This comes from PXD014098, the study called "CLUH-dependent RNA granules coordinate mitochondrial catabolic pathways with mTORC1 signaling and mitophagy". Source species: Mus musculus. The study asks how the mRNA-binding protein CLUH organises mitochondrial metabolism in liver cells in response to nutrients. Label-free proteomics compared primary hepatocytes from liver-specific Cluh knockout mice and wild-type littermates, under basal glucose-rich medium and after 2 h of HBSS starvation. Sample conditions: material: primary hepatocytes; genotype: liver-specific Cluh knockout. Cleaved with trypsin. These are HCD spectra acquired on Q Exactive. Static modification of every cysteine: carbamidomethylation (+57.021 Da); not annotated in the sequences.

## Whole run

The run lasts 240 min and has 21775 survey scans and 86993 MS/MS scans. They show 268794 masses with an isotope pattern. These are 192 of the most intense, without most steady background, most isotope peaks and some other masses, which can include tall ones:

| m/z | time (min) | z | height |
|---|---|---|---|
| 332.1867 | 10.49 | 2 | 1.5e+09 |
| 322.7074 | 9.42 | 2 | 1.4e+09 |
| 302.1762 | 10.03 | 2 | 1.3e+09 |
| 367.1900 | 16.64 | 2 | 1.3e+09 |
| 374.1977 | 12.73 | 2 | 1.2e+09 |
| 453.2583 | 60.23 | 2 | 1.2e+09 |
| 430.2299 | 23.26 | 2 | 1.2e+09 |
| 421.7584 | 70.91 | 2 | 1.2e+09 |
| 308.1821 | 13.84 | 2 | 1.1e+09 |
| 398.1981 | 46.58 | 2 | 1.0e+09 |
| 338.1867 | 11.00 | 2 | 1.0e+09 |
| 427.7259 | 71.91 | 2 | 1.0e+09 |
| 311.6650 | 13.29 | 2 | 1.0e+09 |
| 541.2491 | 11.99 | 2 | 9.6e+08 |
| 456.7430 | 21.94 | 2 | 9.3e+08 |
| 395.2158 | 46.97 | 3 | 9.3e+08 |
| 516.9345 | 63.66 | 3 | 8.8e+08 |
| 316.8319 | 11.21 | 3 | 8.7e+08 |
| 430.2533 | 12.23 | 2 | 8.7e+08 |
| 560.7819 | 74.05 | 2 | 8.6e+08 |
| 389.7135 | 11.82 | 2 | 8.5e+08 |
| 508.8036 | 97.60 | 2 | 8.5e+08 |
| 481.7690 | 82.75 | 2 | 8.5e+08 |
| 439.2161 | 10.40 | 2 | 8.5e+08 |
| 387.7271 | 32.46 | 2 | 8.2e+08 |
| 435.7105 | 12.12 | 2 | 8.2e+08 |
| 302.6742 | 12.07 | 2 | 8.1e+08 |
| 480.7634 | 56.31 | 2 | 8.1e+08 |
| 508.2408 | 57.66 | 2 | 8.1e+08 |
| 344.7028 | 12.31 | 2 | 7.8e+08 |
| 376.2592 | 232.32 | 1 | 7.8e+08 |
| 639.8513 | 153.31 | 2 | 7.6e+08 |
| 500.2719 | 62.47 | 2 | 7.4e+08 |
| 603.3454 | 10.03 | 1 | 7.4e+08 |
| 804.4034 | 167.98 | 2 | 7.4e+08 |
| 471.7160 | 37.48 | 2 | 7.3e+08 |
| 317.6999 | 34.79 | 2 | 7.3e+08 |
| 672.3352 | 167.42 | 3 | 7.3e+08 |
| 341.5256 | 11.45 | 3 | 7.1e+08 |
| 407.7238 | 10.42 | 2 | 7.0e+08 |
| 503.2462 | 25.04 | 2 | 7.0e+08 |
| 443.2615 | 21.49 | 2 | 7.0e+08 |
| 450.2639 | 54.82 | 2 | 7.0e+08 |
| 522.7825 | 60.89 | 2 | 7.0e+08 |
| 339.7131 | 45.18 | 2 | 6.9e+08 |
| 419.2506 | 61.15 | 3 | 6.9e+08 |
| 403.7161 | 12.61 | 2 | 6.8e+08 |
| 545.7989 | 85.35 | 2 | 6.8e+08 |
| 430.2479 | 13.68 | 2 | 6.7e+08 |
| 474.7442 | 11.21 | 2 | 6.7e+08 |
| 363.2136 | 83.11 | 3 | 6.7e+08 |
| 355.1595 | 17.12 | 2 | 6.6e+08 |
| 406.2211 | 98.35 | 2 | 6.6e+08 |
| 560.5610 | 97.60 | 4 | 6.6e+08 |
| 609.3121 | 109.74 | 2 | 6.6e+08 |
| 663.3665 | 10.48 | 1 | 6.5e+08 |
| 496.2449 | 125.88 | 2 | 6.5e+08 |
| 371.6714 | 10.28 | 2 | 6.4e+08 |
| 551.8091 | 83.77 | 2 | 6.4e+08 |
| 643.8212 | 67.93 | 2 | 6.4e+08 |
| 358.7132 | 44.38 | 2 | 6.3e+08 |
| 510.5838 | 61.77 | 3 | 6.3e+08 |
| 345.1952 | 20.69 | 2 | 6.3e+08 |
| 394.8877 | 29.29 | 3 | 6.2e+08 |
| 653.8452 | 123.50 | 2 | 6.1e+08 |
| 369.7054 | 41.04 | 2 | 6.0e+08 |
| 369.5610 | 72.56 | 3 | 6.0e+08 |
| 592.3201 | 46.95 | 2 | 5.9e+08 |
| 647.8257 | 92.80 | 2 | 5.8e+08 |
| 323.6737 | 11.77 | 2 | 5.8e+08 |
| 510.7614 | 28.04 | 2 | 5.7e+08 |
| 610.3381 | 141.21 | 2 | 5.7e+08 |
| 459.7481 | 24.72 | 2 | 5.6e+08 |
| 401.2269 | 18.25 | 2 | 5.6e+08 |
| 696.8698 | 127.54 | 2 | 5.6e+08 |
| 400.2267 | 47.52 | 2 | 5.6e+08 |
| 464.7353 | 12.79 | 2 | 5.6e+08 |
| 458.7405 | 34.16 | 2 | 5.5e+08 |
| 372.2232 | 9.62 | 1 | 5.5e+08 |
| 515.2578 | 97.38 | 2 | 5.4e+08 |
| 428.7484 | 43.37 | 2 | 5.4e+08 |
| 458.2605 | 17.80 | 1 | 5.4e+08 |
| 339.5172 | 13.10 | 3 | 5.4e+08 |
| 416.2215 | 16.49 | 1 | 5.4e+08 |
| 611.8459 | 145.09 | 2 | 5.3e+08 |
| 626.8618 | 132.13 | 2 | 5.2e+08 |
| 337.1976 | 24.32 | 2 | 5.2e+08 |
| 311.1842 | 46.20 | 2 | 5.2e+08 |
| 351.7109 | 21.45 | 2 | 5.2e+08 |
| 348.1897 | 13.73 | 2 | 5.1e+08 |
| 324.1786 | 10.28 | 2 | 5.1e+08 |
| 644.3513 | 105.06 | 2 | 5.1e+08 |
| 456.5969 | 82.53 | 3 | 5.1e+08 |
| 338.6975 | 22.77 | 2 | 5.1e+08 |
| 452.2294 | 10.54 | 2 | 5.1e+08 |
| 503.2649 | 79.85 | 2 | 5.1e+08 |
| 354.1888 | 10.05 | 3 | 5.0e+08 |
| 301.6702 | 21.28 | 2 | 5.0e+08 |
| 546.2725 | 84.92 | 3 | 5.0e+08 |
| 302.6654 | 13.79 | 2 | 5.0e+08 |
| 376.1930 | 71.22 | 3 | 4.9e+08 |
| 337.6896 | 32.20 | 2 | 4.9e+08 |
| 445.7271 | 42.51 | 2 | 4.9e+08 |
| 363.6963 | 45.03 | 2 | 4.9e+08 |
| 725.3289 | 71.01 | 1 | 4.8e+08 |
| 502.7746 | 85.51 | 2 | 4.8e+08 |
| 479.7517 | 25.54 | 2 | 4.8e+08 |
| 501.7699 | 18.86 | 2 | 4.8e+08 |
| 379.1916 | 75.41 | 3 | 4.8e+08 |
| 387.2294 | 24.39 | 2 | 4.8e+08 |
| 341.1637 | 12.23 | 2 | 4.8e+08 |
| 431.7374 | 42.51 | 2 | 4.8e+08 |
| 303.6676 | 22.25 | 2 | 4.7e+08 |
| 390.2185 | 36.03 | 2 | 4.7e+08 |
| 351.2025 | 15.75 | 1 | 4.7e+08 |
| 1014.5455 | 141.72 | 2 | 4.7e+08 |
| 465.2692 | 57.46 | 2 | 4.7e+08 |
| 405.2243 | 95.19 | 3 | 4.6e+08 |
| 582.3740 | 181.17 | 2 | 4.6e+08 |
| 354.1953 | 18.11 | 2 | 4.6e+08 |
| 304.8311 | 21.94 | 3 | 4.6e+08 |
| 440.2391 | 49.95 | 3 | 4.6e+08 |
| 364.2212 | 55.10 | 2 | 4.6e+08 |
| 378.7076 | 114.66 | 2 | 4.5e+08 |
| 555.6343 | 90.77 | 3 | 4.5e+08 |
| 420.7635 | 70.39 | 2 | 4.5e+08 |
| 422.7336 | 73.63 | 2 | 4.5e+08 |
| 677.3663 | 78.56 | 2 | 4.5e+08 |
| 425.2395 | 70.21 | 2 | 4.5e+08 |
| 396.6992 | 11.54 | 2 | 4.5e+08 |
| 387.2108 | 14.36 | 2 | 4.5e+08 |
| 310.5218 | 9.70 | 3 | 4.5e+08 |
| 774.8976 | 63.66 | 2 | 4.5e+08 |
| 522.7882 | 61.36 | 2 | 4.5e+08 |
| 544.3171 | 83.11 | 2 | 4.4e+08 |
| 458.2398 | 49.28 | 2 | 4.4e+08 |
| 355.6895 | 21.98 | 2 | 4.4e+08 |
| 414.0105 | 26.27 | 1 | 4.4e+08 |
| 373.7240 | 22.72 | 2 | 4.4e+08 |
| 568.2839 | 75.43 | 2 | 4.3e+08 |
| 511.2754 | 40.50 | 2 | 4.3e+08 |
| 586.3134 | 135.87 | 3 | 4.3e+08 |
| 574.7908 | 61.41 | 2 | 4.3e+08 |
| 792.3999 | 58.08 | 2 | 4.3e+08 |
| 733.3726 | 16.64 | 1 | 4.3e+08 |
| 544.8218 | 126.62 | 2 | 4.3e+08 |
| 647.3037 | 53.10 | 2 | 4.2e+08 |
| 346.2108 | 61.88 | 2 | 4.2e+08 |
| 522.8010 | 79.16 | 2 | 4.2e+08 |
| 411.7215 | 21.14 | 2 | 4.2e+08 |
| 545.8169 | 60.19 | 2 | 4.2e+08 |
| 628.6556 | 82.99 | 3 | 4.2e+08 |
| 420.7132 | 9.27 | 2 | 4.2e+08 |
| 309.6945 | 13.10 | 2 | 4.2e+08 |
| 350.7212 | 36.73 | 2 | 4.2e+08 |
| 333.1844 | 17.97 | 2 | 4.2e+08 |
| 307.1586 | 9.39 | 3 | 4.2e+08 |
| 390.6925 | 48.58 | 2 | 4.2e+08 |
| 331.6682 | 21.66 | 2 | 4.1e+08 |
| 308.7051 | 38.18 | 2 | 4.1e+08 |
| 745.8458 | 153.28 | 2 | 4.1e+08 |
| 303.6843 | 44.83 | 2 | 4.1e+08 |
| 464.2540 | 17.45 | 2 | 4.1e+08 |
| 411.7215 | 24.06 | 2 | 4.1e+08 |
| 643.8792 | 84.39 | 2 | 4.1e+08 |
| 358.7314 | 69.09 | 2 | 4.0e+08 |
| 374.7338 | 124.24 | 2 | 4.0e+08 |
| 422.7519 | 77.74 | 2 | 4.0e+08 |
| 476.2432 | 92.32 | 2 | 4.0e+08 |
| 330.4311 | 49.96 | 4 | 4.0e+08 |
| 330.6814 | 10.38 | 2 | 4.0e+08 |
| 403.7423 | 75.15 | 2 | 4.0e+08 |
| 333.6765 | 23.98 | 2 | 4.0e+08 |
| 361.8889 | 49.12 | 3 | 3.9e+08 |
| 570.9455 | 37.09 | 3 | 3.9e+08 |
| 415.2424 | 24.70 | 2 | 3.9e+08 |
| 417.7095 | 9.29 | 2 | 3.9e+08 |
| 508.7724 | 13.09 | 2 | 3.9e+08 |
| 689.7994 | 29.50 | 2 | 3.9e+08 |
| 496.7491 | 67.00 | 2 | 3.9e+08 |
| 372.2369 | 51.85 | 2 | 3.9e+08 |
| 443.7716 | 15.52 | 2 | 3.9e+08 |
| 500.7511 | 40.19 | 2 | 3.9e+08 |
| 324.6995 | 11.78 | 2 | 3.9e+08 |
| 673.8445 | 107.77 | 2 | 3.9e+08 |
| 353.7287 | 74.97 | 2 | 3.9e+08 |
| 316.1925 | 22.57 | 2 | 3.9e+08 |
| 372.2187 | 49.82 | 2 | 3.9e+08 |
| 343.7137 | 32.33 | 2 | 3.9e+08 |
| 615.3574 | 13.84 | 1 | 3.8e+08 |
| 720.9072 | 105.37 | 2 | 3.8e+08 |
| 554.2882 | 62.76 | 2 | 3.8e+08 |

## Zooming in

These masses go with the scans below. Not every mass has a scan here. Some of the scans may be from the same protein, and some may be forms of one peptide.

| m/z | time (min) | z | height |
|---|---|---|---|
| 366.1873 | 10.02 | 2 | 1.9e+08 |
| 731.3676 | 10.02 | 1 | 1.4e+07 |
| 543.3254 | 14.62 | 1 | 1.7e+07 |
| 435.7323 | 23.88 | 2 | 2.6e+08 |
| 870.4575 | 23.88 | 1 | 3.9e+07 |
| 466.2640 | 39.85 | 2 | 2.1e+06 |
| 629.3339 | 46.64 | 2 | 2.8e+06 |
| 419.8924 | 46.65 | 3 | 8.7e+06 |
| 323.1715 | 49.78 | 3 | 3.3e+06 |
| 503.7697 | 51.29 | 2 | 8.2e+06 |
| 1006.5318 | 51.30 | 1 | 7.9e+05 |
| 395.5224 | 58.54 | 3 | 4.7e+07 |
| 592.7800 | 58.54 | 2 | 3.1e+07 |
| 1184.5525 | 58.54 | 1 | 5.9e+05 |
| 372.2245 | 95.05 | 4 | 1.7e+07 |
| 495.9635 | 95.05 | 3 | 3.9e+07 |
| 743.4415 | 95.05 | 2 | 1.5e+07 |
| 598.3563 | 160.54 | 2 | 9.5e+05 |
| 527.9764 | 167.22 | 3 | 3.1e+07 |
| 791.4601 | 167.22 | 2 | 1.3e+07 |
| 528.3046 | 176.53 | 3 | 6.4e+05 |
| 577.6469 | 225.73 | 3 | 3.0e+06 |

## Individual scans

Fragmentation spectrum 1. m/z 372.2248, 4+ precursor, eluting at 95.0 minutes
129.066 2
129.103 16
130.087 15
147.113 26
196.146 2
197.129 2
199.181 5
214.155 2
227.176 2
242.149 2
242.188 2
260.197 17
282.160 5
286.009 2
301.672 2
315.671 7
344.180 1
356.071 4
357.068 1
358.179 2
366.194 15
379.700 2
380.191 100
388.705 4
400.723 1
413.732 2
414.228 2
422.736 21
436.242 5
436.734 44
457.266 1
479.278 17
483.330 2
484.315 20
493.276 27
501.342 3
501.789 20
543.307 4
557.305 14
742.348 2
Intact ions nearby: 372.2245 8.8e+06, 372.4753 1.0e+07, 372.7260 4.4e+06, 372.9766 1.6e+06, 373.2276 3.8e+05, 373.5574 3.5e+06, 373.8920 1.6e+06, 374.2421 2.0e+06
Peak labels:
147.113 → y1 +K
260.197 → y2 +L
501.342 → y4 +QI
315.671 → b5^2
380.191 → b6^2 +E
436.734 → b7^2 +I
493.276 → b8^2 +L
557.305 → b9^2 +Q
129.103 → y1-18
130.087 → y1-17
242.188 → y2-18
483.330 → y4-18
484.315 → y4-17
742.348 → b6-17
199.181 → internal-IL-28
214.155 → internal-LQ-28
227.176 → internal-IL
242.149 → internal-LQ
Match: TSRREEILQILK
Reliability: secure, 99%

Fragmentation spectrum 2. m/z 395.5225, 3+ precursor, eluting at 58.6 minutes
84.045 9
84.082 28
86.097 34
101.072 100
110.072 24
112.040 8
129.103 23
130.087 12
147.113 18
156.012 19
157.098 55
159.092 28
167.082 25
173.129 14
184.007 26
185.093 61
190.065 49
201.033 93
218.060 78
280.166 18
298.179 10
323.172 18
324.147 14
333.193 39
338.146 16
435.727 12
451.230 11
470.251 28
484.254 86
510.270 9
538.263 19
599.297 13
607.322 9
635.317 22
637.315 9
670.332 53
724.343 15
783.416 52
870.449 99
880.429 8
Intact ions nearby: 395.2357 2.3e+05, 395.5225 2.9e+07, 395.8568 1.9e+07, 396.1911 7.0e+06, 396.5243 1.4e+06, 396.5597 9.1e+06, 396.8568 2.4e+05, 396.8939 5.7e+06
Peak labels:
147.113 → y1 +K
333.193 → y2 +W
470.251 → y3 +H
599.297 → y4 +E
670.332 → y5 +A
783.416 → y6 +L
870.449 → y7 +S
435.727 → y7^2
484.254 → y8^2 +P
323.172 → y8^3
218.060 → b2 +GC
129.103 → y1-18
130.087 → y1-17
190.065 → a2
157.098 → internal-PS-28
167.082 → internal-PS-18
185.093 → internal-PS
280.166 → internal-PSL-18
298.179 → internal-PSL
324.147 → internal-HW
338.146 → internal-AEH
451.230 → internal-LAEH
635.317 → internal-PSLAEH
84.045 → imm E-18
84.082 → imm K-17
86.097 → imm L/I
110.072 → imm H
159.092 → imm W
Match: GCPSLAEHWK
Reliability: secure, 99%

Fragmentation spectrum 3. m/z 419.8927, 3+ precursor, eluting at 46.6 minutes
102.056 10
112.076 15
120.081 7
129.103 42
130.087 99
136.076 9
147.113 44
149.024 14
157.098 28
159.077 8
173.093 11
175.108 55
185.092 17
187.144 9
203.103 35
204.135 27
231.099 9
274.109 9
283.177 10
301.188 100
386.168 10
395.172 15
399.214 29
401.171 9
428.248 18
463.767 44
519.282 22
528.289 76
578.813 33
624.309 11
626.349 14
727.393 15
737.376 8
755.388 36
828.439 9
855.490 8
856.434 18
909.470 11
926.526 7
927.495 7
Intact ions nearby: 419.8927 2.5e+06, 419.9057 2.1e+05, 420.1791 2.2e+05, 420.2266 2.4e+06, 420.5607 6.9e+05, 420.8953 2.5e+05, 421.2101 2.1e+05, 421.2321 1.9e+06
Peak labels:
147.113 → y1 +K
204.135 → y2 +G
301.188 → y3 +P
855.490 → y8
428.248 → y8^2
926.526 → y9 +A
463.767 → y9^2
528.289 → y10^2 +E
578.813 → y11^2 +T
203.103 → b2 +TT
129.103 → y1-18
130.087 → y1-17
283.177 → y3-18
519.282 → y10-18^2
185.092 → b2-18
175.108 → a2
231.099 → internal-TE
102.056 → imm E
Match: TTEAGPRMIPGK
Reliability: secure, 99%

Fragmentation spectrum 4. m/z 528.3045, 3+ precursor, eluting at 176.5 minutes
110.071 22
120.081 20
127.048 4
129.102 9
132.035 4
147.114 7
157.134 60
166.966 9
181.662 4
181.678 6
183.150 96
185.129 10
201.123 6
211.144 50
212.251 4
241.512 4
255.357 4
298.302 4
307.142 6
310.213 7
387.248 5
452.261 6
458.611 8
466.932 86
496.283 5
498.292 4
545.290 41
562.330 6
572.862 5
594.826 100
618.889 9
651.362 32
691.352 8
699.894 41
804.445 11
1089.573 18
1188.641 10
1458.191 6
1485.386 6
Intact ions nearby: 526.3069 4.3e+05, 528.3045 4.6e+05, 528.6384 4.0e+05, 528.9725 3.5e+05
Peak labels:
147.114 → y1 +K
307.142 → y2 +C
691.352 → y5 +ERV
804.445 → y6 +L
452.261 → y7^2 +V
1089.573 → y9 +GQ(+0.98)
545.290 → y9^2
1188.641 → y10 +V
594.826 → y10^2
651.362 → y11^2 +I
699.894 → y12^2 +P
466.932 → y12^3
185.129 → b2 +AI
129.102 → y1-18
157.134 → a2
183.150 → internal-IP-28
211.144 → internal-IP
310.213 → internal-PIV
Match: AIPIVGQ(+0.98)VLERVCK
Reliability: secure, 98%

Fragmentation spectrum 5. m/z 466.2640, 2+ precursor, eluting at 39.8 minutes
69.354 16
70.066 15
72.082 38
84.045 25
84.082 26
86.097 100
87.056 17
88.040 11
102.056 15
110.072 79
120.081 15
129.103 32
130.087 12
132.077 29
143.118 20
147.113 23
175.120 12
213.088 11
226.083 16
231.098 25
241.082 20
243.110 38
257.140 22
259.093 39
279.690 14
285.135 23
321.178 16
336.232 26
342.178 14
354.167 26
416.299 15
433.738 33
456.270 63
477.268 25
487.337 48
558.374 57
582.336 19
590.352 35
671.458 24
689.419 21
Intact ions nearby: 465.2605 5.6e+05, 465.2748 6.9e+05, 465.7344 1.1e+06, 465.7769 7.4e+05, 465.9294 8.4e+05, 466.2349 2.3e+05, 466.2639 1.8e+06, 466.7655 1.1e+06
Peak labels:
147.113 → y1 +K
321.178 → y3 +SS
477.268 → y5 +GV
590.352 → y6 +L
689.419 → y7 +V
243.110 → b2 +NQ
342.178 → b3 +V
129.103 → y1-18
130.087 → y1-17
226.083 → b2-17
87.056 → a1
72.082 → imm V
84.045 → imm Q-17
84.082 → imm K-17
86.097 → imm L/I
Match: NQVLGVSSK
Reliability: secure, 99%

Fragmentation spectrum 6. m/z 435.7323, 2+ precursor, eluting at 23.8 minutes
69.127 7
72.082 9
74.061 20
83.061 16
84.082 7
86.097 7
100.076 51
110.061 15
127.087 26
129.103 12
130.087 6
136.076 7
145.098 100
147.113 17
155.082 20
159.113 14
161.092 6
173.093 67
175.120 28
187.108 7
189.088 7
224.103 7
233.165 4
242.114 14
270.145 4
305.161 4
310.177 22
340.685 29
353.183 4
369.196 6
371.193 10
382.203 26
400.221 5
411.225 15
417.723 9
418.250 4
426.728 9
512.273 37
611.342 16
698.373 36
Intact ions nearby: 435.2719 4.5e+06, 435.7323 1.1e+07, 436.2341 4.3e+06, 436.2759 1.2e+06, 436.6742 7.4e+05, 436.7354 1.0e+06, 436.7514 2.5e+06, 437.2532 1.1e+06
Peak labels:
147.113 → y1 +K
310.177 → y2 +Y
411.225 → y3 +T
512.273 → y4 +T
611.342 → y5 +V
698.373 → y6 +S
173.093 → b2 +AT
129.103 → y1-18
130.087 → y1-17
340.685 → y6-18^2
155.082 → b2-18
242.114 → b3-18
145.098 → a2
426.728 → precursor-18^2
159.113 → internal-SV-28
161.092 → internal-TS-28
187.108 → internal-SV
189.088 → internal-TS
72.082 → imm V
74.061 → imm T
84.082 → imm K-17
136.076 → imm Y
Match: ATSVTTYK
Reliability: secure, 99%

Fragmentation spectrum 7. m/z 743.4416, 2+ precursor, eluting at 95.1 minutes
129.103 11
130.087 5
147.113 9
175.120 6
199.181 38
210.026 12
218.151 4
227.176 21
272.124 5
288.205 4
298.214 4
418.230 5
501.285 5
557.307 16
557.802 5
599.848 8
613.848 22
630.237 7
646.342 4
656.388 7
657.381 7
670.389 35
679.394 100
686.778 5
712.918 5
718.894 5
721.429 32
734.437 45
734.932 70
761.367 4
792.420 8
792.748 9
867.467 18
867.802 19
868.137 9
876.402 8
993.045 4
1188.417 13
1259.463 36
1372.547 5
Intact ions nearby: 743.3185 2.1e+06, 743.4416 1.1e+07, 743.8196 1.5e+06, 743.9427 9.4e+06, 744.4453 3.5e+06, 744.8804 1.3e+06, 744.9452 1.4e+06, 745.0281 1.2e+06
Peak labels:
147.113 → y1 +K
501.285 → b4
557.307 → b9^2
613.848 → b10^2 +I
670.389 → b11^2 +L
129.103 → y1-18
130.087 → y1-17
734.437 → precursor-18^2
734.932 → precursor-17^2
Match: TSRREEILQILK
Reliability: probable, 90%

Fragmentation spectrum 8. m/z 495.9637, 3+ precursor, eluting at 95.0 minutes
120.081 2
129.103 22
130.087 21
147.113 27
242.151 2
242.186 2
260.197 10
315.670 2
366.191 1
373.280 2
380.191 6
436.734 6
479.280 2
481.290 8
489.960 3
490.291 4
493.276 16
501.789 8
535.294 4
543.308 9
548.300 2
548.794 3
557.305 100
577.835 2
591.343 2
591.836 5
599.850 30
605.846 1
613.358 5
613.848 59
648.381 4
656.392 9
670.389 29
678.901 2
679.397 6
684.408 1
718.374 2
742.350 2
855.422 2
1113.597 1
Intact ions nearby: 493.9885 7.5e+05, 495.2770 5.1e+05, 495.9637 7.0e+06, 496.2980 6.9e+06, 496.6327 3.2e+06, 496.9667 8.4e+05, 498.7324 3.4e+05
The same neutral mass as scan 7, at another charge and at about the same time. Shared peaks include scan 7's b9^2, b10^2, b11^2 and y1.
Peak labels:
147.113 → y1 +K
260.197 → y2 +L
373.280 → y3 +I
315.670 → b5^2
380.191 → b6^2 +E
436.734 → b7^2 +I
493.276 → b8^2 +L
1113.597 → b9 +Q
557.305 → b9^2
613.848 → b10^2 +I
670.389 → b11^2 +L
129.103 → y1-18
130.087 → y1-17
242.186 → y2-18
684.408 → y11-17^2
742.350 → b6-17
548.300 → b9-18^2
548.794 → b9-17^2
489.960 → precursor-18^3
490.291 → precursor-17^3
242.151 → internal-LQ
Match: TSRREEILQILK
Reliability: secure, 99%

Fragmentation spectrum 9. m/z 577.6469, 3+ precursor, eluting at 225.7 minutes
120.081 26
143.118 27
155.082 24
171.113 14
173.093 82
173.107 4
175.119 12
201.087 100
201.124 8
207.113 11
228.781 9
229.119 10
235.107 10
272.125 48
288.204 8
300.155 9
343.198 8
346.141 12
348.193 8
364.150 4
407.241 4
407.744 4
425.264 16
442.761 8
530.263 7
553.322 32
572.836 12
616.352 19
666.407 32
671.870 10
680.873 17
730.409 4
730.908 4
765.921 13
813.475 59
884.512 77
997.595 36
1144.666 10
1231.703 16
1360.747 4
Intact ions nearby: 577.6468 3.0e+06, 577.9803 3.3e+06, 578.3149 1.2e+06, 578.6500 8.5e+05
Peak labels:
175.119 → y1 +R
288.204 → y2 +L
425.264 → y3 +H
553.322 → y4 +Q
666.407 → y5 +I
813.475 → y6 +F
407.241 → y6^2
884.512 → y7 +A
442.761 → y7^2
997.595 → y8 +L
1144.666 → y9 +F
572.836 → y9^2
1231.703 → y10 +S
616.352 → y10^2
1360.747 → y11 +Q(+0.98)
680.873 → y11^2
730.409 → y12^2 +V
765.921 → y13^2 +A
201.087 → b2 +AE
272.125 → b3 +A
671.870 → y11-18^2
173.093 → a2
143.118 → internal-AV-28
171.113 → internal-AV
201.124 → internal-VQ(+0.98)-28
207.113 → internal-SF-28
229.119 → internal-VQ(+0.98)
235.107 → internal-SF
300.155 → internal-EAV
346.141 → internal-Q(+0.98)SF-18
348.193 → internal-SFL
364.150 → internal-Q(+0.98)SF
120.081 → imm F
407.744 → y6^2 M+1
730.908 → y12^2 M+1
Match: AEAVQ(+0.98)SFLAFIQHLR
Reliability: secure, 99%

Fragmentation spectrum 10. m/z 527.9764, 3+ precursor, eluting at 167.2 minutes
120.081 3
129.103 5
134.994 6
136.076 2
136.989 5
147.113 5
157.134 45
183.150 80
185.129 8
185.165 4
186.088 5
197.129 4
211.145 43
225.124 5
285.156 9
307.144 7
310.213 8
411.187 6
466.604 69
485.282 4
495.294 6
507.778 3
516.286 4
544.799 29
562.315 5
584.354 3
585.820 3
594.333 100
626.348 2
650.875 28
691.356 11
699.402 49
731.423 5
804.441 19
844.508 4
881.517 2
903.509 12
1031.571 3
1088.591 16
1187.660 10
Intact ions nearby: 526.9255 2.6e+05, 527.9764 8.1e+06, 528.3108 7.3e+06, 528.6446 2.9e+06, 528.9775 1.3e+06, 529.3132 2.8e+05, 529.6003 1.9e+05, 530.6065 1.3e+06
Against scan 4, this peptide measures about 0.98 Da lighter. Shared peaks include that scan's b2, y1, y2, y5 and y6. Shifted by that mass, divided by the ion's charge: that scan's y9 to 1088.591, y9^2 to 544.799, y10 to 1187.660, y10^2 to 594.333, y11^2 to 650.875.
Peak labels:
147.113 → y1 +K
307.144 → y2 +C
562.315 → y4 +RV
691.356 → y5 +E
804.441 → y6 +L
903.509 → y7 +V
1031.571 → y8 +Q
516.286 → y8^2
1088.591 → y9 +G
544.799 → y9^2
1187.660 → y10 +V
594.333 → y10^2
650.875 → y11^2 +I
699.402 → y12^2 +P
466.604 → y12^3
185.129 → b2 +AI
129.103 → y1-18
507.778 → y8-17^2
585.820 → y10-17^2
157.134 → a2
183.150 → internal-IP-28
186.088 → internal-GQ
211.145 → internal-IP
285.156 → internal-VGQ
310.213 → internal-PIV
495.294 → internal-PIVGQ
Match: AIPIVGQVLERVCK
Reliability: secure, 99%

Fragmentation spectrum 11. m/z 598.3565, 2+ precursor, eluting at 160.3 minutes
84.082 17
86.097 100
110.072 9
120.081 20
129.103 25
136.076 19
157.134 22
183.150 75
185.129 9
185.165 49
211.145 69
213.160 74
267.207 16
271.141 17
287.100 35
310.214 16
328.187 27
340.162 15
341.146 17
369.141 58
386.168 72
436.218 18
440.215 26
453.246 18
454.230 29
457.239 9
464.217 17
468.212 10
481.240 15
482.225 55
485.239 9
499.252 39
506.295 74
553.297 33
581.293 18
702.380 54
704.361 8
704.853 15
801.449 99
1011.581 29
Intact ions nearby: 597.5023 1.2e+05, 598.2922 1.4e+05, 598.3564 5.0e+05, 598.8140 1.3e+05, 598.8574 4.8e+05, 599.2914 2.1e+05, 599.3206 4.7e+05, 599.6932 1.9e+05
Peak labels:
702.380 → y6
801.449 → y7 +V
1011.581 → y9 +PI
506.295 → y9^2
185.129 → b2 +AI
157.134 → a2
310.214 → internal-PIV
86.097 → imm L/I
Match: AIPIVGQ(+0.98)VLER
Reliability: uncertain, 50%

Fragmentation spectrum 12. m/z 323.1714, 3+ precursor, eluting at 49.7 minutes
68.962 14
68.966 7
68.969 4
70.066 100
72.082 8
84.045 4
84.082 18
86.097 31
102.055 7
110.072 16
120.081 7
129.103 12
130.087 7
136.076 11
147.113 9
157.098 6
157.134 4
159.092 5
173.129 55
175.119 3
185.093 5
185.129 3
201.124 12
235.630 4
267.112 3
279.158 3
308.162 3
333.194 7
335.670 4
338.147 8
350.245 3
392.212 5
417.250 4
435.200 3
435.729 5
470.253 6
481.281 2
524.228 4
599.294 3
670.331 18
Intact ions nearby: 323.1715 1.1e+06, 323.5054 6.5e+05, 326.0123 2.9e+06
Compared with scan 2, this peptide measures about 217.05 Da lighter. Shared peaks include scan 2's y1, y2, y3, y4, y5 and y7^2.
Peak labels:
147.113 → y1 +K
333.194 → y2 +W
470.253 → y3 +H
235.630 → y3^2
599.294 → y4 +E
670.331 → y5 +A
335.670 → y5^2
392.212 → y6^2 +L
435.729 → y7^2 +S
185.093 → b2 +PS
129.103 → y1-18
130.087 → y1-17
157.098 → a2
157.134 → internal-LA-28
173.129 → internal-SL-28
185.129 → internal-LA
201.124 → internal-SL
267.112 → internal-EH
338.147 → internal-AEH
524.228 → internal-AEHW
70.066 → imm P
84.045 → imm E-18
84.082 → imm K-17
86.097 → imm L/I
102.055 → imm E
110.072 → imm H
159.092 → imm W
Match: PSLAEHWK
Reliability: secure, 99%

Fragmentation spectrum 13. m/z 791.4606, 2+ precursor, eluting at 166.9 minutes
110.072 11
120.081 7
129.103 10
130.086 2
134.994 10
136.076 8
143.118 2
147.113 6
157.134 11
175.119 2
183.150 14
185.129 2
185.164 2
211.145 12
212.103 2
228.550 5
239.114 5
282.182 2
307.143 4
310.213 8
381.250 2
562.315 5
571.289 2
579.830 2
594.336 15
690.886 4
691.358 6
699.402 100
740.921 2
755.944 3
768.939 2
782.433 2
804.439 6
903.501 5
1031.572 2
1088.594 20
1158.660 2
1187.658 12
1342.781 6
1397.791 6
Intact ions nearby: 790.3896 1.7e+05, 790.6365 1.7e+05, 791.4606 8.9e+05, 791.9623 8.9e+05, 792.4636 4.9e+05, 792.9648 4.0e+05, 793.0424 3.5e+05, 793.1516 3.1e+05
Same neutral mass as scan 10, at another charge and at about the same time. Shared peaks include scan 10's y5, y6, y7, y8, y9, y10, y10^2 and y12^2.
Peak labels:
147.113 → y1 +K
307.143 → y2 +C
562.315 → y4 +RV
691.358 → y5 +E
804.439 → y6 +L
903.501 → y7 +V
1031.572 → y8 +Q
1088.594 → y9 +G
1187.658 → y10 +V
594.336 → y10^2
1397.791 → y12 +PI
699.402 → y12^2
755.944 → y13^2 +I
185.129 → b2 +AI
282.182 → b3 +P
129.103 → y1-18
130.086 → y1-17
690.886 → y12-17^2
157.134 → a2
183.150 → internal-IP-28
211.145 → internal-IP
310.213 → internal-PIV
Match: AIPIVGQVLERVCK
Reliability: secure, 99%

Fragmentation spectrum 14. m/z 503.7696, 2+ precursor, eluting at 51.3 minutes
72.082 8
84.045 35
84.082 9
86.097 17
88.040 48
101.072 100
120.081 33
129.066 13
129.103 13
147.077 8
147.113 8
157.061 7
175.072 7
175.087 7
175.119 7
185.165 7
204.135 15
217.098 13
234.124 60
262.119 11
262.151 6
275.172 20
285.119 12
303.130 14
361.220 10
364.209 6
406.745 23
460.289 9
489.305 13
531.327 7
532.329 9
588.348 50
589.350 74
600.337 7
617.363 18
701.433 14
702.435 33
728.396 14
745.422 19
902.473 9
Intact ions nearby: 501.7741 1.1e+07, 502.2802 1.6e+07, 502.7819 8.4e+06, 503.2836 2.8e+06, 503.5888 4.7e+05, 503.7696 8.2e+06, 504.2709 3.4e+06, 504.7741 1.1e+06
Peak labels:
147.113 → y1 +K
204.135 → y2 +G
275.172 → y3 +A
489.305 → y5 +TI
617.363 → y6 +Q
745.422 → y7 +Q
262.119 → b2 +NF
129.103 → y1-18
600.337 → y6-17
728.396 → y7-17
364.209 → y7-18^2
234.124 → a2
84.045 → imm Q-17
84.082 → imm K-17
86.097 → imm L/I
101.072 → imm Q
120.081 → imm F
Match: NFQQTIAGK
Reliability: secure, 99%

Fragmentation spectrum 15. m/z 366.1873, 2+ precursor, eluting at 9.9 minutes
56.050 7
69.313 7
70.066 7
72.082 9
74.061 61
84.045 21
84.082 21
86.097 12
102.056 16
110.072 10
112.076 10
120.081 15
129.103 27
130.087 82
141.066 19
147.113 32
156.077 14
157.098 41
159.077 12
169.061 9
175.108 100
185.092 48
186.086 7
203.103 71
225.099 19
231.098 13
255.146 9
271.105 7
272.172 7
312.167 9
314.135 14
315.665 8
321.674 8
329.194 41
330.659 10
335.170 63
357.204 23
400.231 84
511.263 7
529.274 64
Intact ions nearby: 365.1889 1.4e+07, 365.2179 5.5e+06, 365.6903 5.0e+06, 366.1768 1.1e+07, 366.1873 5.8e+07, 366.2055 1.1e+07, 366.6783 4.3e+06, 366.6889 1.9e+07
Relative to scan 3, this peptide measures about 526.30 Da lighter. The peaks in common include that scan's b2. Moved by the same mass, divided by the ion's charge: scan 3's y8 to 329.194 (y3 here), y9 to 400.231 (y4 here), y11^2 to 315.665 (y6^2 here).
Peak labels:
272.172 → y2 +PR
329.194 → y3 +G
400.231 → y4 +A
529.274 → y5 +E
315.665 → y6^2 +T
203.103 → b2 +TT
255.146 → y2-17
312.167 → y3-17
511.263 → y5-18
185.092 → b2-18
314.135 → b3-18
74.061 → a1
175.108 → a2
231.098 → internal-TE
70.066 → imm P
84.045 → imm E-18
102.056 → imm E
Match: TTEAGPR
Reliability: secure, 99%

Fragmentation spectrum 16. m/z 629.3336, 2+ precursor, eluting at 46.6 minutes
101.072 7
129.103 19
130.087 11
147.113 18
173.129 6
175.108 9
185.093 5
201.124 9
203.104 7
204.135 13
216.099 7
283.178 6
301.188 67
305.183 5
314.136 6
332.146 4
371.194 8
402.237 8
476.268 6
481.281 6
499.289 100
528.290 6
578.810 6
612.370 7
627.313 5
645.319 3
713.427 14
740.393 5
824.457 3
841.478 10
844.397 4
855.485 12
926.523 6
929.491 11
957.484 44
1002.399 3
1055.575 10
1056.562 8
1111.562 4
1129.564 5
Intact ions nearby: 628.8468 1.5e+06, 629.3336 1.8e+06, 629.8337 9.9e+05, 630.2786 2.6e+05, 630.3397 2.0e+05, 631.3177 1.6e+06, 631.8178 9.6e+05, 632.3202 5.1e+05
The same neutral mass as scan 3, in a different charge state and at about the same time. Shared peaks include scan 3's b2, y1, y2, y3, y8, y9, y10^2 and y11^2.
Peak labels:
147.113 → y1 +K
204.135 → y2 +G
301.188 → y3 +P
855.485 → y8
926.523 → y9 +A
1055.575 → y10 +E
528.290 → y10^2
578.810 → y11^2 +T
203.104 → b2 +TT
332.146 → b3 +E
844.397 → b8
957.484 → b9 +I
1111.562 → b11 +PG
129.103 → y1-18
130.087 → y1-17
283.178 → y3-18
185.093 → b2-18
314.136 → b3-18
175.108 → a2
929.491 → a9
Match: TTEAGPRMIPGK
Reliability: secure, 99%

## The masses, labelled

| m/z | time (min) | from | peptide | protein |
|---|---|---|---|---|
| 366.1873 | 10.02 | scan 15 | TTEAGPR | Mttp (or a close relative) |
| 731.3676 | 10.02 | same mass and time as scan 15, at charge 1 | TTEAGPR | Mttp (or a close relative) |
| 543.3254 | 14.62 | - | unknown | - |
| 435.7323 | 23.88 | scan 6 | ATSVTTYK | Mttp |
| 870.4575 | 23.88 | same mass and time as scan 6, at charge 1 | ATSVTTYK | Mttp |
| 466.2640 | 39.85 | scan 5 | NQVLGVSSK | Mttp |
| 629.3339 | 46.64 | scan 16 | TTEAGPRMIPGK | Mttp |
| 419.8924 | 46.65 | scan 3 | TTEAGPRMIPGK | Mttp |
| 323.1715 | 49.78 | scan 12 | PSLAEHWK | Mttp |
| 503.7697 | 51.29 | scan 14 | NFQQTIAGK | Mttp |
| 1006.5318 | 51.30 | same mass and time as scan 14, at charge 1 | NFQQTIAGK | Mttp |
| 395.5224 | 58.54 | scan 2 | GCPSLAEHWK | Mttp |
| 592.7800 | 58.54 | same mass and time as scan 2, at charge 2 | GCPSLAEHWK | Mttp |
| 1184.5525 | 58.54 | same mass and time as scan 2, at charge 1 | GCPSLAEHWK | Mttp |
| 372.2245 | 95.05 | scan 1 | TSRREEILQILK | Mttp |
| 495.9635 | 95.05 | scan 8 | TSRREEILQILK | Mttp |
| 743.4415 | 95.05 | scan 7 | TSRREEILQILK | Mttp |
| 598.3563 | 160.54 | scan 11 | AIPIVGQ(+0.98)VLER (only a guess) | Mttp, if the peptide is right |
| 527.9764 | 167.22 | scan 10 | AIPIVGQVLERVCK | Mttp |
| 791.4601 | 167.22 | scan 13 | AIPIVGQVLERVCK | Mttp |
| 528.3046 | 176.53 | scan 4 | AIPIVGQ(+0.98)VLERVCK | Mttp |
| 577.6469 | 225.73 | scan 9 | AEAVQ(+0.98)SFLAFIQHLR | Mttp |

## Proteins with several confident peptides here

- Scans 1, 2, 3, 4, 5, 6, 7, 8, 9, 10, 12, 13, 14, 15 and 16: 10 peptides of Microsomal triglyceride transfer protein large subunit (Mttp, O08601). These scans cover residues 205-221, 241-249, 260-271, 286-309 and 323-349 of its 894 residues. 1 of the peptides could also come from a close relative. Scan 11 may belong here too.